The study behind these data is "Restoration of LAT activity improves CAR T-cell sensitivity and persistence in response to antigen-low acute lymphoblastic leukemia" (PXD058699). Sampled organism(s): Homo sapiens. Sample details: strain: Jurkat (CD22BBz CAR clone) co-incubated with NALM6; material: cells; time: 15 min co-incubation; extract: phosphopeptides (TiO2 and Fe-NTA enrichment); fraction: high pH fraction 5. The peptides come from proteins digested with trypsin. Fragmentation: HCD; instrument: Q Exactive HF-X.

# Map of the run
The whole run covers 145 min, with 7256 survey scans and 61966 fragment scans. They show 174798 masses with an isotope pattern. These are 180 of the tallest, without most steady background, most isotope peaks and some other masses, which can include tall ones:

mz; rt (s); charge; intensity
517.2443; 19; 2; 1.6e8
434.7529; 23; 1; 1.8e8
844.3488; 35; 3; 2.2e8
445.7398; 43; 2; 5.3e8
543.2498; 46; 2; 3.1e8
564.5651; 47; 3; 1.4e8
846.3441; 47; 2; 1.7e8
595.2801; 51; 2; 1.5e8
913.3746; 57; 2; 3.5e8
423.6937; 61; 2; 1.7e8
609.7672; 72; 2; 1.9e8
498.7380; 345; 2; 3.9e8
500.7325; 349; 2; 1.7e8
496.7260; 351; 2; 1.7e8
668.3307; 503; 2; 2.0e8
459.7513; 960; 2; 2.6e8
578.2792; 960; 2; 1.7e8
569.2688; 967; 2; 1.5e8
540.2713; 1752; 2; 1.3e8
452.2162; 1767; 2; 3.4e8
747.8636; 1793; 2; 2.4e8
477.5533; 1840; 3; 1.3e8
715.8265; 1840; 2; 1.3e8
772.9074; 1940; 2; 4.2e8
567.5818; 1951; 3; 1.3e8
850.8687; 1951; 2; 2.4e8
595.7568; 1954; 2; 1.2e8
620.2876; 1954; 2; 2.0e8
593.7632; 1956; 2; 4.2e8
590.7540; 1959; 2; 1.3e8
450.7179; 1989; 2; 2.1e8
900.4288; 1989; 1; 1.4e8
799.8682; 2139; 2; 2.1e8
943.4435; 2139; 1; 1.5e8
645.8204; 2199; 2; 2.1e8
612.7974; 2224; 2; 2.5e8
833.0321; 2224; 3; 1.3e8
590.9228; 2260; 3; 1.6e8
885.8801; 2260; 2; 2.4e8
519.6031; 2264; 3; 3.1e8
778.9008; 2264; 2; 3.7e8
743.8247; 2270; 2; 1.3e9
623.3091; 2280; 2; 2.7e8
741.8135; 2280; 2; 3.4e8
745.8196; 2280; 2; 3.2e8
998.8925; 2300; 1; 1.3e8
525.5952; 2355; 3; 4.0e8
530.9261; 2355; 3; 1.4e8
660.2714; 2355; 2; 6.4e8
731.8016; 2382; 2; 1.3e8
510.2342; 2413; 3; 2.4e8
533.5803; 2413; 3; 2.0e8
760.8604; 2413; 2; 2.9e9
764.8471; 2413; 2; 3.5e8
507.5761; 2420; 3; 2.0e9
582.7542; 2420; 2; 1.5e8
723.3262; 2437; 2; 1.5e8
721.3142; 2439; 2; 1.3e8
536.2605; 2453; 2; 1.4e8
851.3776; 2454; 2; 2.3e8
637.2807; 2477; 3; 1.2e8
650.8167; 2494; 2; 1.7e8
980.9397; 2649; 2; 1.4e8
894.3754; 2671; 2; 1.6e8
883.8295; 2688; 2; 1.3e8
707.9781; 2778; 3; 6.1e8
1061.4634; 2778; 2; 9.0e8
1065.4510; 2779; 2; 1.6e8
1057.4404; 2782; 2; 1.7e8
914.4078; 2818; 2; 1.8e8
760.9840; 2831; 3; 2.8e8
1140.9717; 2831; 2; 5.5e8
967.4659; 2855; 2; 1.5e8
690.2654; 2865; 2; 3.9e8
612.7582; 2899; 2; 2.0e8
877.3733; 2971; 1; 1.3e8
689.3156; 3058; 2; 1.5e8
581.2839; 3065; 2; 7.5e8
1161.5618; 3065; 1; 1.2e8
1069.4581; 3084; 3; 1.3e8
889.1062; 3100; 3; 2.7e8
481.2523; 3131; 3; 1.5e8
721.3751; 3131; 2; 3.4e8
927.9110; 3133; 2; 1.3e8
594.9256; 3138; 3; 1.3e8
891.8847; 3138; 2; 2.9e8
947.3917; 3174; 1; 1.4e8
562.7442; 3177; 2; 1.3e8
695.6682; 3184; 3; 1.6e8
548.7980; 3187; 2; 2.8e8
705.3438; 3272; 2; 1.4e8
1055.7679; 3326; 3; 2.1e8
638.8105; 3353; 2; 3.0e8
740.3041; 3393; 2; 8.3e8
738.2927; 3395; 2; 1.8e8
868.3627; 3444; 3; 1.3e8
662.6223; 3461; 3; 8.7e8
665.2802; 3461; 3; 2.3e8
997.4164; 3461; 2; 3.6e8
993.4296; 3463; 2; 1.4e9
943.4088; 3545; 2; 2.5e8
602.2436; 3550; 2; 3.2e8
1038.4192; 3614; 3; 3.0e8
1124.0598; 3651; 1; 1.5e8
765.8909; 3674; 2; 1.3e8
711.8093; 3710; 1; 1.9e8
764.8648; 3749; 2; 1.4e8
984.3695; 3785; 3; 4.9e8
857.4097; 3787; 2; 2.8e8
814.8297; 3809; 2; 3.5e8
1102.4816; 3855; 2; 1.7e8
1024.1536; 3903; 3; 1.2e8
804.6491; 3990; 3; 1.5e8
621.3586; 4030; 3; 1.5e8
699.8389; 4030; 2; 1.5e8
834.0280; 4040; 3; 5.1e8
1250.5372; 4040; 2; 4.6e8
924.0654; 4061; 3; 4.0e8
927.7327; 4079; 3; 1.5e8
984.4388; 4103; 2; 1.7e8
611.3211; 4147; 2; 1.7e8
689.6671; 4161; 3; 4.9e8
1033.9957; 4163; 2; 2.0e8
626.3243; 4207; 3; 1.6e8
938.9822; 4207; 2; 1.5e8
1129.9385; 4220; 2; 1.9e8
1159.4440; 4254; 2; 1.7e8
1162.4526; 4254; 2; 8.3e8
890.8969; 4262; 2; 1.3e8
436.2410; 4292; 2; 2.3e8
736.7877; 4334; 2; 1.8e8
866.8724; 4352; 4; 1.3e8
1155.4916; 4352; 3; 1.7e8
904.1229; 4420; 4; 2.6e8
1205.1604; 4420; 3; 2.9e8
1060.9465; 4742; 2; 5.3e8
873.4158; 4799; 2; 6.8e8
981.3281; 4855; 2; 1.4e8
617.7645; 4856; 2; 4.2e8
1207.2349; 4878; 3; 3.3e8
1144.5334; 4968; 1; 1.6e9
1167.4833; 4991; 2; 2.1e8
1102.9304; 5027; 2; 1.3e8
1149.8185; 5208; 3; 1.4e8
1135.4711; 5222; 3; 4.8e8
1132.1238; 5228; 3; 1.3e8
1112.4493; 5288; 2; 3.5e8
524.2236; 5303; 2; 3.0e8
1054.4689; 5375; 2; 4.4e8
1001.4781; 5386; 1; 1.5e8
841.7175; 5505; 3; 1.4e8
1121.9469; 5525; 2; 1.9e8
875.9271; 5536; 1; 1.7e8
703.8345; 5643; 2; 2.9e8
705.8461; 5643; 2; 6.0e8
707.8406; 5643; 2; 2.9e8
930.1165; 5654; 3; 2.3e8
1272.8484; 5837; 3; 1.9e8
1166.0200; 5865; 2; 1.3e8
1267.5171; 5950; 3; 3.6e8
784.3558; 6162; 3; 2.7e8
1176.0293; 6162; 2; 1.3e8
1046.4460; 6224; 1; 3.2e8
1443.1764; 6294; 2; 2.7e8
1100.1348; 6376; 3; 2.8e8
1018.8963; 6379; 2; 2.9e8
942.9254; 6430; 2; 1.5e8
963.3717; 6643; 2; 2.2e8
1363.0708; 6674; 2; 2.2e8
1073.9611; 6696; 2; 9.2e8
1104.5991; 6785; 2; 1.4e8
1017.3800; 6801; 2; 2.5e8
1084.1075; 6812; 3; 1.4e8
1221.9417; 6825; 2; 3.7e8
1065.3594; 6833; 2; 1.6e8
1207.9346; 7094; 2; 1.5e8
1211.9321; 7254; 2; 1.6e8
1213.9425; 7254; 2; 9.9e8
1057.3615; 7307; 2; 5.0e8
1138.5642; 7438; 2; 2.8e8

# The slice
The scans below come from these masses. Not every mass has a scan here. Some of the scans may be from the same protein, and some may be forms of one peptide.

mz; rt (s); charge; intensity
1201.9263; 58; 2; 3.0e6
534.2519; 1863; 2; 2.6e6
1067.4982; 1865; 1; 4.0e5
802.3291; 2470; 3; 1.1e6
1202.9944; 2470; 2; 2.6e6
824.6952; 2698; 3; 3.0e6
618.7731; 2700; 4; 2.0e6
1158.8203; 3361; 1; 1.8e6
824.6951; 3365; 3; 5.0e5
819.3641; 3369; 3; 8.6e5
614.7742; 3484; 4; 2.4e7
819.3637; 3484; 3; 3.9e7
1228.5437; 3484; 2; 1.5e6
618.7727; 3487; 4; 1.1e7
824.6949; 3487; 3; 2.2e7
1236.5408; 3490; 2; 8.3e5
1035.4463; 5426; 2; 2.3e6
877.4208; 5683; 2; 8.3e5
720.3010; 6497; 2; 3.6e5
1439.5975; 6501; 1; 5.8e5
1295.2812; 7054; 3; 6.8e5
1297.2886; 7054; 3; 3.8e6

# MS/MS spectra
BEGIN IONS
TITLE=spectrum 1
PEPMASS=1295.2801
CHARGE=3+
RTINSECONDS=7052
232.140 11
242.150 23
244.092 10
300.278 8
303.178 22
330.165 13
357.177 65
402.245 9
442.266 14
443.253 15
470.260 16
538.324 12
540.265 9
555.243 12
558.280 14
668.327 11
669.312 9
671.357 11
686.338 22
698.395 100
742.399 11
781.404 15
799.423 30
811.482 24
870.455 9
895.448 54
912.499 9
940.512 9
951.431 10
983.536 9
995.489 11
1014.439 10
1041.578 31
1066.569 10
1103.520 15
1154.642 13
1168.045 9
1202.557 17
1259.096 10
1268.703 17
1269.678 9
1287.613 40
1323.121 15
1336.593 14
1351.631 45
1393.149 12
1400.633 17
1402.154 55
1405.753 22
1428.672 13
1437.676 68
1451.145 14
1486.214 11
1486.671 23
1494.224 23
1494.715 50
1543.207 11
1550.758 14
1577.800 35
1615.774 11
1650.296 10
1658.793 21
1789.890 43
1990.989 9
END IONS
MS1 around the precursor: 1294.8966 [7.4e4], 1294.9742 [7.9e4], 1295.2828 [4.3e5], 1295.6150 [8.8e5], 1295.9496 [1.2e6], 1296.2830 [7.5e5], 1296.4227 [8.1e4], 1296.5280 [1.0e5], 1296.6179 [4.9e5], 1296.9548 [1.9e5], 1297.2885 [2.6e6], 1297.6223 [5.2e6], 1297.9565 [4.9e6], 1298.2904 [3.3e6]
Top hit: LQDISELLATGAGLS[Phospho]ESEAEPDGDHNITELPQAVAGR
Confidence: confident, 98%
Protein: Suppressor of SWI4 1 homolog (PPAN, Q9NQ55)
Peaks accounted for:
ion	m/z
y2 +GR	232.140
y3 +A	303.178
y4 +V	402.245
y7 +PQA	698.395
y8 +L	811.482
y9 +E	940.512
y10 +T	1041.578
y11 +I	1154.642
y12 +N	1268.703
y13 +H	1405.753
y15 +GD	1577.800
y17 +PD	1789.890
y17^2	895.448
y19^2 +AE	995.489
y21^2 +SE	1103.520
y22^2 +E	1168.045
y25^2 +GLS[Phospho]	1336.593
y27^2 +GA	1400.633
y28^2 +T	1451.145
y29^2 +A	1486.671
y30^2 +L	1543.207
b2 +LQ	242.150
b3 +D	357.177
b4 +I	470.260
b6 +SE	686.338
b7 +L	799.423
b8 +L	912.499
b9 +A	983.536
b13	1269.678
y23-H3PO4^2	1202.557
y24-H3PO4^2	1259.096
y25-H3PO4^2	1287.613
y26-H3PO4^2	1323.121
y27-H3PO4^2	1351.631
y28-H3PO4^2	1402.154
y29-H3PO4^2	1437.676
y30-H3PO4^2	1494.224
y31-H3PO4^2	1550.758
y33-H3PO4^2	1658.793
b5-NH3	540.265
b6-H2O	668.327
b6-NH3	669.312
b7-H2O	781.404
b10-H2O	1066.569
a4	442.266
int QD	244.092
int ISE	330.165
int ISEL	443.253
y30-H3PO4^2+i	1494.715

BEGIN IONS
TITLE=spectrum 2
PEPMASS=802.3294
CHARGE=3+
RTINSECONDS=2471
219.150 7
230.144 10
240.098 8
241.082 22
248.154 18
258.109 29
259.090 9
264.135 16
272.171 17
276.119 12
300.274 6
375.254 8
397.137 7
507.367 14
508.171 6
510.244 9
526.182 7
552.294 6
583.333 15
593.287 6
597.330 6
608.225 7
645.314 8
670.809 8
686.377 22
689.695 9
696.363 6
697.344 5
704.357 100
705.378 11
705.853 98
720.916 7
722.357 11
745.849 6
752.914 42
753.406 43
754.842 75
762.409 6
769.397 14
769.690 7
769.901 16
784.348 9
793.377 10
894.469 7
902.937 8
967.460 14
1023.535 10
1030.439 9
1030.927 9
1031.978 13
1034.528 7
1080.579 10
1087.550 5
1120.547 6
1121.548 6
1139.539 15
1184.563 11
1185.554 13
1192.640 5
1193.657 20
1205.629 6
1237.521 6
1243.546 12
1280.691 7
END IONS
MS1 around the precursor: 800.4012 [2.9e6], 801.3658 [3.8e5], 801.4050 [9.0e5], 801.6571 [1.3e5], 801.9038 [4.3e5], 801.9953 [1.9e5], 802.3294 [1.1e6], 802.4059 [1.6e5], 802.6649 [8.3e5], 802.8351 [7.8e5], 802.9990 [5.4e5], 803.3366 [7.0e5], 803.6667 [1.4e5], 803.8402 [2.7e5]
Top hit: K[Label:2H(4)]LEK[Label:2H(4)]EEEEGISQES[Phospho]S[Phospho]EEEQ
Confidence: probable, 85%
Protein: High mobility group protein HMG-I/HMG-Y (HMGA1, P17096)
Peaks accounted for:
ion	m/z
y2 +EQ	276.119
b3 +K[Label:2H(4)]LE	375.254
b4 +K[Label:2H(4)]	507.367
b8	1023.535
b9 +G	1080.579
b10 +I	1193.657
b10^2	597.330
b11 +S	1280.691
b13^2 +QE	769.397
y2-H2O	258.109
y2-NH3	259.090
b12-NH3^2	696.363
b13^2+i	769.901

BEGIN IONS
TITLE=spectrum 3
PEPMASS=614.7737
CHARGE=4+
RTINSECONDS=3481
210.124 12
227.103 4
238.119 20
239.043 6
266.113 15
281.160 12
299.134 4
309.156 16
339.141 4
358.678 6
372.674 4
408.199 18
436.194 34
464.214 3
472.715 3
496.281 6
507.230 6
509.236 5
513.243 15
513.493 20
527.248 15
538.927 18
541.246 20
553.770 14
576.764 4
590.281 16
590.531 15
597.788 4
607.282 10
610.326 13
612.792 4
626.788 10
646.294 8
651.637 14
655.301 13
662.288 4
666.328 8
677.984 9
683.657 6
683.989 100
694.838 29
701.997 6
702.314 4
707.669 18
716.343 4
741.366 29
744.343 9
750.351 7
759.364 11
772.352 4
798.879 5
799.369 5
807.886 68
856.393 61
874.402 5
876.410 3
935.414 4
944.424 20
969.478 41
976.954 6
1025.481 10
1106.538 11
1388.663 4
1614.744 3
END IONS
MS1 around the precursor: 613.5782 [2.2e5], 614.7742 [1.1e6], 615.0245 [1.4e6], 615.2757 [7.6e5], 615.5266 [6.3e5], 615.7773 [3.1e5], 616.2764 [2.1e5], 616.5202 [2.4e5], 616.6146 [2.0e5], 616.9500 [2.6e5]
Top hit: AS[Phospho]PAPGSGHPEGPGAHLDMNSLDR[Label:13C(6)]
Confidence: confident, 99%
Protein: Mitochondrial import receptor subunit TOM70 (TOMM70, O94826)
Peaks accounted for:
ion	m/z
y4	496.281
y5 +N	610.326
y6 +M	741.366
y7 +D	856.393
y8 +L	969.478
y9 +H	1106.538
y9^2	553.770
y12^2 +PGA	666.328
y13 +G	1388.663
y13^2	694.838
y14^2 +E	759.364
y15^2 +P	807.886
y15^3	538.927
y16^2 +H	876.410
y19^2 +GSG	976.954
y19^3	651.637
y20^2 +P	1025.481
y20^3	683.989
y21^3 +A	707.669
b2 +AS[Phospho]	239.043
y14-H2O^2	750.351
y15-H2O^2	798.879
y15-NH3^2	799.369
b3-H3PO4	238.119
b4-H3PO4	309.156
b8-H3PO4	607.282
b9-H3PO4	744.343
b9-H3PO4^2	372.674
b15-H3PO4^2	626.788
parent-H3PO4^4	590.281
int PE	227.103
int PGSG	299.134
int GSGH	339.141
int PGSGH	436.194
int PEGPGA	509.236
parent-H3PO4^4+i	590.531

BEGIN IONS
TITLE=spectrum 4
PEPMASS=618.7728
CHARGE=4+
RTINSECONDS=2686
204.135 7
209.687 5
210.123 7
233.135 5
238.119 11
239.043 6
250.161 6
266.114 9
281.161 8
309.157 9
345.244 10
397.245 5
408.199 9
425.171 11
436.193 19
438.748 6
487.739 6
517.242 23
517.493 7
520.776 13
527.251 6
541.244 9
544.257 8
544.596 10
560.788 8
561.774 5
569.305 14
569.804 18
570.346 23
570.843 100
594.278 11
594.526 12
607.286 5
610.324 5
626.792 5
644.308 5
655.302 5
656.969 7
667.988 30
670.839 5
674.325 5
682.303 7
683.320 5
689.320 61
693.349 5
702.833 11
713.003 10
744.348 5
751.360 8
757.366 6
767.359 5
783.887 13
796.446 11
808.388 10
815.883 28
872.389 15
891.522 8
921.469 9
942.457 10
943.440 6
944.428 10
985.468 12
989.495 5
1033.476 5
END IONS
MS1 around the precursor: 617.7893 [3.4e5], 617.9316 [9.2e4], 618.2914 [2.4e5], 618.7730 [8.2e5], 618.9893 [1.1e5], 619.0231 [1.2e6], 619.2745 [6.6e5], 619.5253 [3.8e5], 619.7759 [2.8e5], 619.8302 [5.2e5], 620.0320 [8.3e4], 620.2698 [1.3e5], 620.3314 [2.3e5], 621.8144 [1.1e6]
Compared with scan 3, this peptide measures about 16.00 Da heavier. Shared peaks include scan 3's b2 and y5. Shifted by that mass, divided by the ion's charge: scan 3's y6 to 757.366, y7 to 872.389, y8 to 985.468, y9^2 to 561.774, y12^2 to 674.325.
Top hit: AS[Phospho]PAPGSGHPEGPGAHLDM[Oxidation]NSLDR[Label:13C(6)]
Confidence: confident, 98%
Protein: Mitochondrial import receptor subunit TOM70 (TOMM70, O94826)
Peaks accounted for:
ion	m/z
y5	610.324
y6 +M[Oxidation]	757.366
y7 +D	872.389
y8 +L	985.468
y9^2 +H	561.774
y12^2 +PGA	674.325
y13^2 +G	702.833
y14^2 +E	767.359
y15^2 +P	815.883
y15^3	544.257
y19^3	656.969
y20^2 +P	1033.476
y20^3	689.320
y21^3 +A	713.003
b2 +AS[Phospho]	239.043
y7-CH4SO	808.388
y8-CH4SO	921.469
y13-CH4SO^2	670.839
y15-CH4SO^2	783.887
b3-H3PO4	238.119
b4-H3PO4	309.157
b8-H3PO4	607.286
b9-H3PO4	744.348
b15-H3PO4^2	626.792
parent-H3PO4^4	594.278
int PGSGH	436.193
y15^3+i	544.596
parent-H3PO4^4+i	594.526

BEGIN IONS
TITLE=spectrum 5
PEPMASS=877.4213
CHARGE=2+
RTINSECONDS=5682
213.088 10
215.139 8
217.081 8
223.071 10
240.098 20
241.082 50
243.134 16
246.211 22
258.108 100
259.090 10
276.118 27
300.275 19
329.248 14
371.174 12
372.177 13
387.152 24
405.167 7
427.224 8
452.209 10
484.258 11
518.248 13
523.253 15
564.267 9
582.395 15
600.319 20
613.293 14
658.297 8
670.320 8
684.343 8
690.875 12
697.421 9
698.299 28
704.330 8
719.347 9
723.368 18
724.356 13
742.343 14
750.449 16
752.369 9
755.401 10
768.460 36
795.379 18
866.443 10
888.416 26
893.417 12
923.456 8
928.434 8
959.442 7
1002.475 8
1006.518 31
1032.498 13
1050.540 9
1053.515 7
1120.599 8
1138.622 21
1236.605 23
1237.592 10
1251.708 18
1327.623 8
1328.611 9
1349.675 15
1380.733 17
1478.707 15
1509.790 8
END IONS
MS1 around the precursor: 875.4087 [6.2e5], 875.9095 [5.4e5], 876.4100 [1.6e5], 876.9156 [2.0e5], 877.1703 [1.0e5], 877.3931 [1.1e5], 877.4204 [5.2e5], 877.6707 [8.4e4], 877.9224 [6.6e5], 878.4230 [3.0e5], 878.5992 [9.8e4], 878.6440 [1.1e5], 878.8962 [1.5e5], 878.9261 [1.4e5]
Top hit: LK[Label:2H(4)]T[Phospho]PGVDAPSWLEEQ
Confidence: confident, 99%
Protein: Arfaptin-1 (ARFIP1, P53367)
Peaks accounted for:
ion	m/z
y2 +EQ	276.118
y3 +E	405.167
y4 +L	518.248
y5 +W	704.330
y7 +PS	888.416
y8 +A	959.442
y12	1327.623
b2 +LK[Label:2H(4)]	246.211
b3 +T[Phospho]	427.224
b8	866.443
b11 +PSW	1236.605
b12 +L	1349.675
b13 +E	1478.707
y2-H2O	258.108
y2-NH3	259.090
y3-H2O	387.152
b3-H3PO4	329.248
b5-NH3	564.267
b6-H3PO4	582.395
b7-H3PO4	697.421
b8-H3PO4	768.460
b10-H2O	1032.498
b11-H3PO4	1138.622
b12-H3PO4	1251.708
b13-H3PO4	1380.733
b13-H3PO4^2	690.875
b14-H3PO4	1509.790
b14-H3PO4^2	755.401
b14-H2O^2	795.379
int LE-CO	215.139
int LE	243.134
int PSW	371.174
int LEE	372.177
int PSWL	484.258
int PSWLEE	742.343

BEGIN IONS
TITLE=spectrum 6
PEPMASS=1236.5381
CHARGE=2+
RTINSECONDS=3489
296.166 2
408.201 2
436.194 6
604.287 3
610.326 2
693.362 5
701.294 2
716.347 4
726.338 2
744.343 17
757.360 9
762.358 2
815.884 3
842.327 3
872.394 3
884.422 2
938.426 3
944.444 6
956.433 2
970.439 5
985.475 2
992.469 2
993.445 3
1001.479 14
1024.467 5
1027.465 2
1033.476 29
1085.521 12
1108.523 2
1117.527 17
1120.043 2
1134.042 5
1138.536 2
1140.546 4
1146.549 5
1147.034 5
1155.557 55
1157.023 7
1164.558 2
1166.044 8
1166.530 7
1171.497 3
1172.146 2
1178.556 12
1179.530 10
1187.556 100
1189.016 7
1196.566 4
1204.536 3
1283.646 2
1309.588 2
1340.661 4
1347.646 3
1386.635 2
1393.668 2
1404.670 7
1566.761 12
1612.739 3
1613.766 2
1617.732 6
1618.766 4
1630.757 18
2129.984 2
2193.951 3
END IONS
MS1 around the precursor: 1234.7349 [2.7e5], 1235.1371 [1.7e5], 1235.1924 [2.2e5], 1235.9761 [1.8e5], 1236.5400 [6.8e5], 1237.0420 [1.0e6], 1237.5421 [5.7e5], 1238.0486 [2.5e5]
The same neutral mass as scan 4, in a different charge state, but 13 min later. The peaks in common include that scan's y5, y6, y7, y8, y15^2 and y20^2.
Top hit: AS[Phospho]PAPGSGHPEGPGAHLDM[Oxidation]NSLDR[Label:13C(6)]
Confidence: confident, 99%
Protein: Mitochondrial import receptor subunit TOM70 (TOMM70, O94826)
Peaks accounted for:
ion	m/z
y2 +DR[Label:13C(6)]	296.166
y5 +NSL	610.326
y6 +M[Oxidation]	757.360
y7 +D	872.394
y8 +L	985.475
y12	1347.646
y13 +G	1404.670
y15 +PE	1630.757
y15^2	815.884
y16^2 +H	884.422
y18^2 +SG	956.433
y20^2 +PG	1033.476
y22^2 +PA	1117.527
b9	842.327
y6-CH4SO	693.362
y12-CH4SO	1283.646
y13-CH4SO	1340.661
y13-H2O	1386.635
y15-CH4SO	1566.761
y15-H2O	1612.739
y20-CH4SO^2	1001.479
y20-H2O^2	1024.467
y22-CH4SO^2	1085.521
y22-H2O^2	1108.523
b9-H3PO4	744.343
b11-H3PO4	970.439
b12-H3PO4	1027.465
b18-H3PO4	1617.732
b23-H3PO4	2193.951
parent-H3PO4^2	1187.556
parent-CH4SO^2	1204.536
int PGSGH	436.194

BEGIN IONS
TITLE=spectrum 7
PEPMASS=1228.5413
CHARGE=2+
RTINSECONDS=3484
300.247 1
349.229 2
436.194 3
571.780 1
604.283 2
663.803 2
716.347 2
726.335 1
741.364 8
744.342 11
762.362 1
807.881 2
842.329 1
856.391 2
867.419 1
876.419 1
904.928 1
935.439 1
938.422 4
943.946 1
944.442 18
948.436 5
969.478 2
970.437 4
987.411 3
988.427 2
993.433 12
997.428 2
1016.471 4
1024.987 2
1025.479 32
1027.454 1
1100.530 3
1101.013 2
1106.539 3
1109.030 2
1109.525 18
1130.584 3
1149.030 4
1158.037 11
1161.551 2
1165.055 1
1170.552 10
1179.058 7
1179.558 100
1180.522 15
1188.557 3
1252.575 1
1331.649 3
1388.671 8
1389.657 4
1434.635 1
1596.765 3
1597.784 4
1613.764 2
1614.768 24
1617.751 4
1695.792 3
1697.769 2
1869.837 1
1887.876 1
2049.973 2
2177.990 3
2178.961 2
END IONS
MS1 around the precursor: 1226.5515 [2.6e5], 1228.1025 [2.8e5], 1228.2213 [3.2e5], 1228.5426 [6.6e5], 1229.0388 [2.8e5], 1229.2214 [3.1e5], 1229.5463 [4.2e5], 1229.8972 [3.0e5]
The same neutral mass as scan 3, at another charge and at about the same time. Shared peaks include that scan's y6, y7, y8, y9, y13, y15^2, y16^2 and y20^2.
Top hit: AS[Phospho]PAPGSGHPEGPGAHLDMNSLDR[Label:13C(6)]
Confidence: confident, 98%
Protein: Mitochondrial import receptor subunit TOM70 (TOMM70, O94826)
Peaks accounted for:
ion	m/z
y6	741.364
y7 +D	856.391
y8 +L	969.478
y9 +H	1106.539
y12 +PGA	1331.649
y13 +G	1388.671
y15 +PE	1614.768
y15^2	807.881
y16^2 +H	876.419
y17^2 +G	904.928
y18^2 +S	948.436
y20 +PG	2049.973
y20^2	1025.479
y22^2 +PA	1109.525
b9	842.329
y15-H2O	1596.765
y16-H2O^2	867.419
y20-H2O^2	1016.471
y22-H2O^2	1100.530
y22-NH3^2	1101.013
b9-H3PO4	744.342
b11-H3PO4	970.437
b12-H3PO4	1027.454
b15-H3PO4	1252.575
b18-H3PO4	1617.751
b23-H3PO4	2177.990
parent-H3PO4^2	1179.558
int PGSGH	436.194

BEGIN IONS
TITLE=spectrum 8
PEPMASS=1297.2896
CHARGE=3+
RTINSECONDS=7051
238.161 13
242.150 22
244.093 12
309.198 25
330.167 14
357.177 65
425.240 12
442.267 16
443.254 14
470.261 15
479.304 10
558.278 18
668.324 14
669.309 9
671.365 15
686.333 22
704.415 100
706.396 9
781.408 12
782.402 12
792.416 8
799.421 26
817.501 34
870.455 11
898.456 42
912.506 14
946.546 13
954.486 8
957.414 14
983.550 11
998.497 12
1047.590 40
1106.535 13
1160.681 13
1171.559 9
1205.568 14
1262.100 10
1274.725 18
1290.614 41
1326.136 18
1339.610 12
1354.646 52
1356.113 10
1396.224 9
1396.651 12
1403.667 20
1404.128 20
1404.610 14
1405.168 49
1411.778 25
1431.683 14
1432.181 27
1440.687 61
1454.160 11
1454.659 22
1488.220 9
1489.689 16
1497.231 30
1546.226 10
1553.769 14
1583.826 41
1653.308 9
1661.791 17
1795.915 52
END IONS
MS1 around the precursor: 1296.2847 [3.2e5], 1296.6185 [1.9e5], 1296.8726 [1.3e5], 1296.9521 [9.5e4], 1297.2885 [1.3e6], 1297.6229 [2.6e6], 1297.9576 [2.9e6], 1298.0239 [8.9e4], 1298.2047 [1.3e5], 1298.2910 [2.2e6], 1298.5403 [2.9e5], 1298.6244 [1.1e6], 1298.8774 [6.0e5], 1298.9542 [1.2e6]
Relative to scan 1, the neutral mass is about 6.03 Da heavier. Shared peaks include scan 1's b2, b3, b4, b6, b7, b8 and b9. Moved by the same mass: scan 1's y2 to 238.161, y3 to 309.198, y7 to 704.415, y8 to 817.501, y9 to 946.546.
Top hit: LQDISELLATGAGLS[Phospho]ESEAEPDGDHNITELPQAVAGR[Label:13C(6)]
Confidence: probable, 90%
Lower-ranked matches: LQDISELLATGAGLSES[Phospho]EAEPDGDHNITELPQAVAGR[Label:13C(6)] (unlikely, 5%)
Too few site-determining ions to place the modification firmly.
Protein: Suppressor of SWI4 1 homolog (PPAN, Q9NQ55)
Fragments explained for the first candidate:
ion	m/z
y2 +GR[Label:13C(6)]	238.161
y3 +A	309.198
y5 +AV	479.304
y7 +PQ	704.415
y8 +L	817.501
y9 +E	946.546
y10 +T	1047.590
y11 +I	1160.681
y12 +N	1274.725
y13 +H	1411.778
y13^2	706.396
y15 +GD	1583.826
y15^2	792.416
y17 +PD	1795.915
y17^2	898.456
y19^2 +AE	998.497
y21^2 +SE	1106.535
y25^2	1339.610
y28^2 +TGA	1454.160
y29^2 +A	1489.689
y30^2 +L	1546.226
b2 +LQ	242.150
b3 +D	357.177
b4 +I	470.261
b6 +SE	686.333
b7 +L	799.421
b8 +L	912.506
b9 +A	983.550
y23-H3PO4^2	1205.568
y24-H3PO4^2	1262.100
y25-H3PO4^2	1290.614
y26-H3PO4^2	1326.136
y27-H3PO4^2	1354.646
y28-H3PO4^2	1405.168
y29-H3PO4^2	1440.687
y30-H3PO4^2	1497.231
y31-H3PO4^2	1553.769
b6-H2O	668.324
b6-NH3	669.309
b7-H2O	781.408
b7-NH3	782.402
a4	442.267
int QD	244.093
int ISE	330.167
int ISEL	443.254
y28^2+i	1454.659

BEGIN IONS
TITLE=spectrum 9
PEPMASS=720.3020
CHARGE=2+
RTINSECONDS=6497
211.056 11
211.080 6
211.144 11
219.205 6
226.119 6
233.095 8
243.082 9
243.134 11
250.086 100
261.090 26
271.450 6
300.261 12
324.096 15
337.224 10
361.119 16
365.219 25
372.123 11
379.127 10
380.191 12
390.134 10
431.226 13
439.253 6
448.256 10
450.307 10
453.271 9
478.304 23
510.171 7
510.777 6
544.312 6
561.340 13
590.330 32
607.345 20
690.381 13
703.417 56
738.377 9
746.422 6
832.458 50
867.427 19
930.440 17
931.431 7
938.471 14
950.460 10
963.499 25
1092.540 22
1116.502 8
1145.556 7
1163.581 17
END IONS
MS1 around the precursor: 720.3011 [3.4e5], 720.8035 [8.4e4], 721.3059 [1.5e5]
Top hit: AAT[Phospho]PGPLLEMEAC[Carbamidomethyl]
Confidence: confident, 99%
Protein: Isoform 6 of Lymphoid enhancer-binding factor 1 (LEF1, Q9UJU2-6)
Peaks accounted for:
ion	m/z
y2 +AC[Carbamidomethyl]	250.086
y3 +E	379.127
y4 +M	510.171
y10	1116.502
b3 +AAT[Phospho]	324.096
b9	930.440
y3-H2O	361.119
b3-H3PO4	226.119
b5-H3PO4	380.191
b7-H3PO4	590.330
b8-H3PO4	703.417
b9-H3PO4	832.458
b10-H3PO4	963.499
b11-H3PO4	1092.540
b12-H3PO4	1163.581
int PL	211.144
int EM-CO	233.095
int EM-H2O	243.082
int LE	243.134
int EM	261.090
int PGPL	365.219
int EME-H2O	372.123
int EME	390.134
int PLLE	453.271
int PGPLL	478.304
int PGPLLE	607.345

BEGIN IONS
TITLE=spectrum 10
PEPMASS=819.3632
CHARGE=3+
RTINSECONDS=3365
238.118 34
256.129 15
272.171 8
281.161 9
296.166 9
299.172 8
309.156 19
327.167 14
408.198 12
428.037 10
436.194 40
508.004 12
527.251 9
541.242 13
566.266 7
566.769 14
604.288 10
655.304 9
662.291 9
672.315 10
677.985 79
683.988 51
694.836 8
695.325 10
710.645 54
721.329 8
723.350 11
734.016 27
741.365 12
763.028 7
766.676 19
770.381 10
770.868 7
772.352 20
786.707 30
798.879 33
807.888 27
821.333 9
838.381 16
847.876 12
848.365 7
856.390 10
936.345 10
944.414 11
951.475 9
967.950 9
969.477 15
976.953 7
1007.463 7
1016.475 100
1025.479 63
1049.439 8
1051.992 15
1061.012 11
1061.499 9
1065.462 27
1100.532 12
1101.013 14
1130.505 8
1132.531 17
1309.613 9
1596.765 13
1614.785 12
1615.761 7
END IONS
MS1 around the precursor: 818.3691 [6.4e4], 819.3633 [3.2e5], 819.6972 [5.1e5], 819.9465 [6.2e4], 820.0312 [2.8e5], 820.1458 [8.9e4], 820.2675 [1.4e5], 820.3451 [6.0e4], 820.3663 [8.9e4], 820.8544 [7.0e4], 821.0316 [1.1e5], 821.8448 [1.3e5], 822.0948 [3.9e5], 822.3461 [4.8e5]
The same neutral mass as scan 7, in a different charge state, but 2 min earlier. A modification may sit on another residue here, which would move the fragments between the two sites. Shared peaks include scan 7's y6, y7, y8 and y15^2.
Top hit: ASPAPGS[Phospho]GHPEGPGAHLDMNSLDR[Label:13C(6)]
Confidence: possible, 55%
Lower-ranked matches: ASPAPGSGHPEGPGAHLDMNS[Phospho]LDR[Label:13C(6)] (unlikely, 30%)
Too few site-determining ions to place the modification firmly.
Protein: Mitochondrial import receptor subunit TOM70 (TOMM70, O94826)
Fragments explained for the first candidate:
ion	m/z
y2 +DR[Label:13C(6)]	296.166
y6	741.365
y7 +D	856.390
y8 +L	969.477
y13^2	694.836
y15^2 +PE	807.888
y20^2	1065.462
y22^3 +PA	766.676
b3 +ASP	256.129
b4 +A	327.167
y6-H2O	723.350
y7-H2O	838.381
y8-H2O	951.475
y15-H2O	1596.765
y15-H2O^2	798.879
y19-H3PO4^2	967.950
y20-H3PO4^2	1016.475
y21-H3PO4^2	1051.992
y22-H3PO4^2	1100.532
b3-H2O	238.118
b4-H2O	309.156
b16-H3PO4^2	695.325
a4	299.172
parent-H3PO4^3	786.707

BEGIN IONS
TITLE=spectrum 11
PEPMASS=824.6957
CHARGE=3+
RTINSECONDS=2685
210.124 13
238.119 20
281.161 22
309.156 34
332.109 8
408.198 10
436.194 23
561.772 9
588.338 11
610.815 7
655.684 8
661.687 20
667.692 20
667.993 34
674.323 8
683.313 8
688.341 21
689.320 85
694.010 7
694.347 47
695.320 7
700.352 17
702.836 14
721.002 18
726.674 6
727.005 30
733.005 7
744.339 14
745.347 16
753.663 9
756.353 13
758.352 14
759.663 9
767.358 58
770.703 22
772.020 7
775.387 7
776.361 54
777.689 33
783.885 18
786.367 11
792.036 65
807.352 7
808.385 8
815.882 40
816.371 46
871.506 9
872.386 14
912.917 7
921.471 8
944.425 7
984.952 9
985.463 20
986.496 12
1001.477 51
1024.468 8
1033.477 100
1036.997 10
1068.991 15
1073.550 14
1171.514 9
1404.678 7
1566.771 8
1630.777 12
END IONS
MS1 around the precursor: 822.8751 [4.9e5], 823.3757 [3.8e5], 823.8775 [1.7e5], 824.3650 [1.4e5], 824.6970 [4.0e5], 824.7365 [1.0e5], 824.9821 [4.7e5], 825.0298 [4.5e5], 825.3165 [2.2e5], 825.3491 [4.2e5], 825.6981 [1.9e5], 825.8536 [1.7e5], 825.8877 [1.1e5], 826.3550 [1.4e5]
The same neutral mass as scan 4, in a different charge state and at about the same time. Shared peaks include that scan's y7, y8, y9^2, y12^2, y13^2, y14^2, y15^2 and y20^2.
Top hit: AS[Phospho]PAPGSGHPEGPGAHLDM[Oxidation]NSLDR[Label:13C(6)]
Confidence: probable, 90%
Protein: Mitochondrial import receptor subunit TOM70 (TOMM70, O94826)
Peaks accounted for:
ion	m/z
y7	872.386
y8 +L	985.463
y9^2 +H	561.772
y12^2 +PGA	674.323
y13 +G	1404.678
y13^2	702.836
y14^2 +E	767.358
y15 +P	1630.777
y15^2	815.882
y17^2 +GH	912.917
y19^2 +GS	984.952
y20^2 +P	1033.477
y21^2 +A	1068.991
y22^3 +P	745.347
y7-CH4SO	808.385
y8-CH4SO	921.471
y14-H2O^2	758.352
y15-CH4SO	1566.771
y15-CH4SO^2	783.885
y20-CH4SO^2	1001.477
y20-H2O^2	1024.468
y21-CH4SO^2	1036.997
b3-H3PO4	238.119
b4-H3PO4	309.156
b9-H3PO4	744.339
b16-H3PO4^2	695.320
parent-H3PO4^3	792.036
int PGSGH	436.194

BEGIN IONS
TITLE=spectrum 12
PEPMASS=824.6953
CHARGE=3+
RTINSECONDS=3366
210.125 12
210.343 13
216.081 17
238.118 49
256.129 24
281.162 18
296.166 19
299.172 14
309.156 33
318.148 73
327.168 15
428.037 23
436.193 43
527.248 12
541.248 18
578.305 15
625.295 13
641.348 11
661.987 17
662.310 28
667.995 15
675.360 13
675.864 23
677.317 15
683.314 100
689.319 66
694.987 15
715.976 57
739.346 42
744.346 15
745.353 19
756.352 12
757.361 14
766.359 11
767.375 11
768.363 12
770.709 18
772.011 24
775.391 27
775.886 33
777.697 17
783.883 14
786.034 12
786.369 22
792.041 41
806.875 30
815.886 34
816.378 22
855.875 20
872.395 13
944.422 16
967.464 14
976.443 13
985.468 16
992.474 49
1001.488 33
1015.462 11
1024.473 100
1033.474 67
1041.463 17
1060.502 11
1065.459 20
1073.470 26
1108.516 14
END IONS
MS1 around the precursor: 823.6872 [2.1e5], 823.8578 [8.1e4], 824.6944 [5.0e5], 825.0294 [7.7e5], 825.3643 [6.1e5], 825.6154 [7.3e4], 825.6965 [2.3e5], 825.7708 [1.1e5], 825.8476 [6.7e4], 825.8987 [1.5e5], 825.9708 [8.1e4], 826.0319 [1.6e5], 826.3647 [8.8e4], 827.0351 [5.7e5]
The same precursor as scan 11, but 11 min later. A modification may sit on another residue here, which would move the fragments between the two sites. Shared peaks include scan 11's y7, y8 and y15^2.
Top hit: ASPAPGS[Phospho]GHPEGPGAHLDM[Oxidation]NSLDR[Label:13C(6)]
Confidence: likely, 80%
Lower-ranked matches: ASPAPGSGHPEGPGAHLDM[Oxidation]NS[Phospho]LDR[Label:13C(6)] (unlikely, 10%)
Too few site-determining ions to place the modification firmly.
Protein: Mitochondrial import receptor subunit TOM70 (TOMM70, O94826)
Fragments explained for the first candidate:
ion	m/z
y2 +DR[Label:13C(6)]	296.166
y6	757.361
y7 +D	872.395
y8 +L	985.468
y15^2	815.886
y20^2	1073.470
y22^3 +PA	772.011
b3 +ASP	256.129
b4 +A	327.168
y6-H2O	739.346
y8-H2O	967.464
y15-CH4SO^2	783.883
y15-H2O^2	806.875
y20-H3PO4^2	1024.473
y20-CH4SO^2	1041.463
y22-H3PO4^2	1108.516
b3-H2O	238.118
b4-H2O	309.156
b9-H3PO4	744.346
a4	299.172
parent-H3PO4^3	792.041

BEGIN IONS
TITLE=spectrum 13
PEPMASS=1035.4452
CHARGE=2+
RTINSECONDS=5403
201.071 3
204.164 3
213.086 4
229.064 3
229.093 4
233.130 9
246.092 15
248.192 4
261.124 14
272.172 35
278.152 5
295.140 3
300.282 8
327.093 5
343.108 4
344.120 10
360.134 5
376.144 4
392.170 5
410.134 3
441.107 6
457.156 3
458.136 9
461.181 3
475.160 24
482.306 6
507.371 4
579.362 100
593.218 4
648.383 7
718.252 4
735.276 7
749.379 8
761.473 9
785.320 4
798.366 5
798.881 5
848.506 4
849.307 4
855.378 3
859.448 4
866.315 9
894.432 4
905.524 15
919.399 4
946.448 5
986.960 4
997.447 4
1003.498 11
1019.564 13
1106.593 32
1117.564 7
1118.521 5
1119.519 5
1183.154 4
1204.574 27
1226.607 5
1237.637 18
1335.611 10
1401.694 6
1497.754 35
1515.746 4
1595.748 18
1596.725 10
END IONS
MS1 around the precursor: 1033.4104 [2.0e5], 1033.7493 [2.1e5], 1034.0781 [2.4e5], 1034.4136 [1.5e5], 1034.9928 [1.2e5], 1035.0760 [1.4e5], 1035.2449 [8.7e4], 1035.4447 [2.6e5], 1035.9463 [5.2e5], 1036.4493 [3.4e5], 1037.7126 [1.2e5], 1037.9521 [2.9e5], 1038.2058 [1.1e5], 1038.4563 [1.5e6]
Top hit: MNNDPYMSNGSLS[Phospho]PPIPR
Confidence: confident, 99%
Protein: Isoform 6 of Lymphoid enhancer-binding factor 1 (LEF1, Q9UJU2-6) (or a close relative)
Peaks accounted for:
ion	m/z
y2 +PR	272.172
y4 +PI	482.306
y5 +P	579.362
y7 +LS[Phospho]	859.448
y9 +GS	1003.498
y11 +SN	1204.574
y12 +M	1335.611
y14 +PY	1595.748
y14^2	798.366
b2 +MN	246.092
b3 +N	360.134
b4 +D	475.160
b6 +PY	735.276
b7 +M	866.315
y6-H3PO4	648.383
y7-H3PO4	761.473
y8-H3PO4	848.506
y9-H3PO4	905.524
y10-H3PO4	1019.564
y11-H3PO4	1106.593
y12-H3PO4	1237.637
y14-H3PO4	1497.754
y14-H3PO4^2	749.379
b2-NH3	229.064
b3-NH3	343.108
b4-H2O	457.156
b4-NH3	458.136
b6-NH3	718.252
int DP	213.086
int NN	229.093
int PY-CO	233.130
int PY	261.124
int NND	344.120

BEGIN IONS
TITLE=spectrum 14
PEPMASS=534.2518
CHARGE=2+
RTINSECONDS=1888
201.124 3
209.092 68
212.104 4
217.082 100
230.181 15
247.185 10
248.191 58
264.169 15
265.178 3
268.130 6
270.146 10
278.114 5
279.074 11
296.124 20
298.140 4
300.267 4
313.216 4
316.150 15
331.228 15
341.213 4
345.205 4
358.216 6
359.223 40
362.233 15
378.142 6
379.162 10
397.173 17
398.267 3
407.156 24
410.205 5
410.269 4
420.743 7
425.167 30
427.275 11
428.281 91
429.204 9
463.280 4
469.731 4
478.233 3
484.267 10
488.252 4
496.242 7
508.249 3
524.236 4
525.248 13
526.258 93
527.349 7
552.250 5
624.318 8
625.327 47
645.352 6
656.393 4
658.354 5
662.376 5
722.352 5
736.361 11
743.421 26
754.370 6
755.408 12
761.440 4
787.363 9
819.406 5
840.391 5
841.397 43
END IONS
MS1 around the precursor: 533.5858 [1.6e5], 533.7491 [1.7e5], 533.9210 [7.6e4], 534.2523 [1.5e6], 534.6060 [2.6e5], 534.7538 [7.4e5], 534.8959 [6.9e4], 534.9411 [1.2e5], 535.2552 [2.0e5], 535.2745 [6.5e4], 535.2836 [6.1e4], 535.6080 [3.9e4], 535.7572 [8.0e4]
Top hit: EPSEVPT[Phospho]PK[Label:2H(4)]
Confidence: confident, 99%
Protein: High mobility group protein HMG-I/HMG-Y (HMGA1, P17096)
Peaks accounted for:
ion	m/z
y2 +PK[Label:2H(4)]	248.191
y3 +T[Phospho]	429.204
y4 +P	526.258
y5 +V	625.327
y6 +E	754.370
y7 +S	841.397
y8^2 +P	469.731
y2-H2O	230.181
y3-H3PO4	331.228
y4-H3PO4	428.281
y4-H2O	508.249
y5-H3PO4	527.349
y6-H3PO4	656.393
y6-H2O	736.361
y7-H3PO4	743.421
y8-H3PO4^2	420.743
b2-H2O	209.092
b3-H2O	296.124
b4-H2O	425.167
b5-H2O	524.236
parent-H2O^2	525.248
int SE	217.082
int PT[Phospho]	279.074
int SEV-H2O	298.140
int SEV	316.150
int VPT[Phospho]	378.142

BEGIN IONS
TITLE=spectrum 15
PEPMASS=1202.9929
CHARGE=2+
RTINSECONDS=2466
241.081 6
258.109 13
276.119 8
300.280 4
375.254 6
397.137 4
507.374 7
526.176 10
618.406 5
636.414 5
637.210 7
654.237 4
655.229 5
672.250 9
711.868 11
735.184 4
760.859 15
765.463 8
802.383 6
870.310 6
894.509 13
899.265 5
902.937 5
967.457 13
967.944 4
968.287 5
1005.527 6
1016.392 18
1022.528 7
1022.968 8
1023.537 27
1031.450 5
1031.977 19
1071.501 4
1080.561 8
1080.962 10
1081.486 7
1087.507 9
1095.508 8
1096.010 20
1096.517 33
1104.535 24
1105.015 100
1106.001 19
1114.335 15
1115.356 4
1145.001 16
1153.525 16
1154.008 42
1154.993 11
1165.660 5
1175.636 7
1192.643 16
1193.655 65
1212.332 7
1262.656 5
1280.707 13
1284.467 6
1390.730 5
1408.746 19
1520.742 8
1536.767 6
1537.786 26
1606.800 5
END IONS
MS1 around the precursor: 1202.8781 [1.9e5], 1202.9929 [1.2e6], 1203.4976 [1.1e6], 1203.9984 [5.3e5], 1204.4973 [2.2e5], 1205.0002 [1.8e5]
Same neutral mass as scan 2, at another charge and at about the same time. Recurring here: that scan's b3, b4, b8, b9, b10, b11 and y2.
Top hit: K[Label:2H(4)]LEK[Label:2H(4)]EEEEGISQES[Phospho]S[Phospho]EEEQ
Confidence: confident, 99%
Protein: High mobility group protein HMG-I/HMG-Y (HMGA1, P17096)
Peaks accounted for:
ion	m/z
y2 +EQ	276.119
y9	1212.332
b3 +K[Label:2H(4)]LE	375.254
b4 +K[Label:2H(4)]	507.374
b5 +E	636.414
b6 +E	765.463
b7 +E	894.509
b8 +E	1023.537
b9 +G	1080.561
b10 +I	1193.655
b11 +S	1280.707
b12 +Q	1408.746
b13 +E	1537.786
y2-H2O	258.109
y7-H3PO4	899.265
y9-H3PO4	1114.335
y11-H3PO4	1284.467
b5-H2O	618.406
b8-H2O	1005.527
b10-H2O	1175.636
b11-H2O	1262.656
b12-H2O	1390.730
b13-NH3	1520.742
b14-H3PO4	1606.800
b18-H3PO4^2	1080.962
a10	1165.660
parent-H3PO4^2	1154.008

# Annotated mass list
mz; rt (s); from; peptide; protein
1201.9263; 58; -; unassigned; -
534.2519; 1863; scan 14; EPSEVPT[Phospho]PK[Label:2H(4)]; HMGA1
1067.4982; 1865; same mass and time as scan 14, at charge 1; EPSEVPT[Phospho]PK[Label:2H(4)]; HMGA1
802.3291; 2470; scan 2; K[Label:2H(4)]LEK[Label:2H(4)]EEEEGISQES[Phospho]S[Phospho]EEEQ; HMGA1
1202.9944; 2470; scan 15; K[Label:2H(4)]LEK[Label:2H(4)]EEEEGISQES[Phospho]S[Phospho]EEEQ; HMGA1
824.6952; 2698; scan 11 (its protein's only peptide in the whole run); AS[Phospho]PAPGSGHPEGPGAHLDM[Oxidation]NSLDR[Label:13C(6)]; TOMM70 (rests on one peptide)
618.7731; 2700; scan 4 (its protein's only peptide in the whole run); AS[Phospho]PAPGSGHPEGPGAHLDM[Oxidation]NSLDR[Label:13C(6)]; TOMM70 (rests on one peptide)
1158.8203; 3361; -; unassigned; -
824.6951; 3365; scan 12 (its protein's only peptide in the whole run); ASPAPGS[Phospho]GHPEGPGAHLDM[Oxidation]NSLDR[Label:13C(6)] (site uncertain); TOMM70 (rests on one peptide)
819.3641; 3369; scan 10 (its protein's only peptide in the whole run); ASPAPGS[Phospho]GHPEGPGAHLDMNSLDR[Label:13C(6)] (site uncertain); TOMM70 (rests on one peptide)
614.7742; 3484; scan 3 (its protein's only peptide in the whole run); AS[Phospho]PAPGSGHPEGPGAHLDMNSLDR[Label:13C(6)]; TOMM70 (rests on one peptide)
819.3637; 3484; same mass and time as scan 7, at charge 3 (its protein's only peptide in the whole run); AS[Phospho]PAPGSGHPEGPGAHLDMNSLDR[Label:13C(6)]; TOMM70 (rests on one peptide)
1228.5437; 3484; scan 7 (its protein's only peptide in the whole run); AS[Phospho]PAPGSGHPEGPGAHLDMNSLDR[Label:13C(6)]; TOMM70 (rests on one peptide)
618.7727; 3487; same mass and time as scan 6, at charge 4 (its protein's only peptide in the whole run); AS[Phospho]PAPGSGHPEGPGAHLDM[Oxidation]NSLDR[Label:13C(6)]; TOMM70 (rests on one peptide)
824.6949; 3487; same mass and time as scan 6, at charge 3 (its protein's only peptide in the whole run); AS[Phospho]PAPGSGHPEGPGAHLDM[Oxidation]NSLDR[Label:13C(6)]; TOMM70 (rests on one peptide)
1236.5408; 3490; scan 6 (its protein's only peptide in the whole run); AS[Phospho]PAPGSGHPEGPGAHLDM[Oxidation]NSLDR[Label:13C(6)]; TOMM70 (rests on one peptide)
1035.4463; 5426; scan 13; MNNDPYMSNGSLS[Phospho]PPIPR; LEF1 (or a close relative)
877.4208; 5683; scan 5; LK[Label:2H(4)]T[Phospho]PGVDAPSWLEEQ; ARFIP1
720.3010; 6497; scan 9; AAT[Phospho]PGPLLEMEAC[Carbamidomethyl]; LEF1
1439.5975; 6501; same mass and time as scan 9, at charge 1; AAT[Phospho]PGPLLEMEAC[Carbamidomethyl]; LEF1
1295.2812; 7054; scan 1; LQDISELLATGAGLS[Phospho]ESEAEPDGDHNITELPQAVAGR; PPAN
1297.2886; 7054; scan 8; LQDISELLATGAGLS[Phospho]ESEAEPDGDHNITELPQAVAGR[Label:13C(6)] (site uncertain); PPAN

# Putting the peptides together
- Scans 2, 14 and 15: 2 peptides of High mobility group protein HMG-I/HMG-Y (HMGA1, P17096). These scans cover residues 47-55 and 89-107 of its 107 residues.
- Scans 9 and 13: 2 peptides of Isoform 6 of Lymphoid enhancer-binding factor 1 (LEF1, Q9UJU2-6). These scans cover residues 120-137 and 374-386 of its 386 residues. 1 of the peptides could also come from a close relative.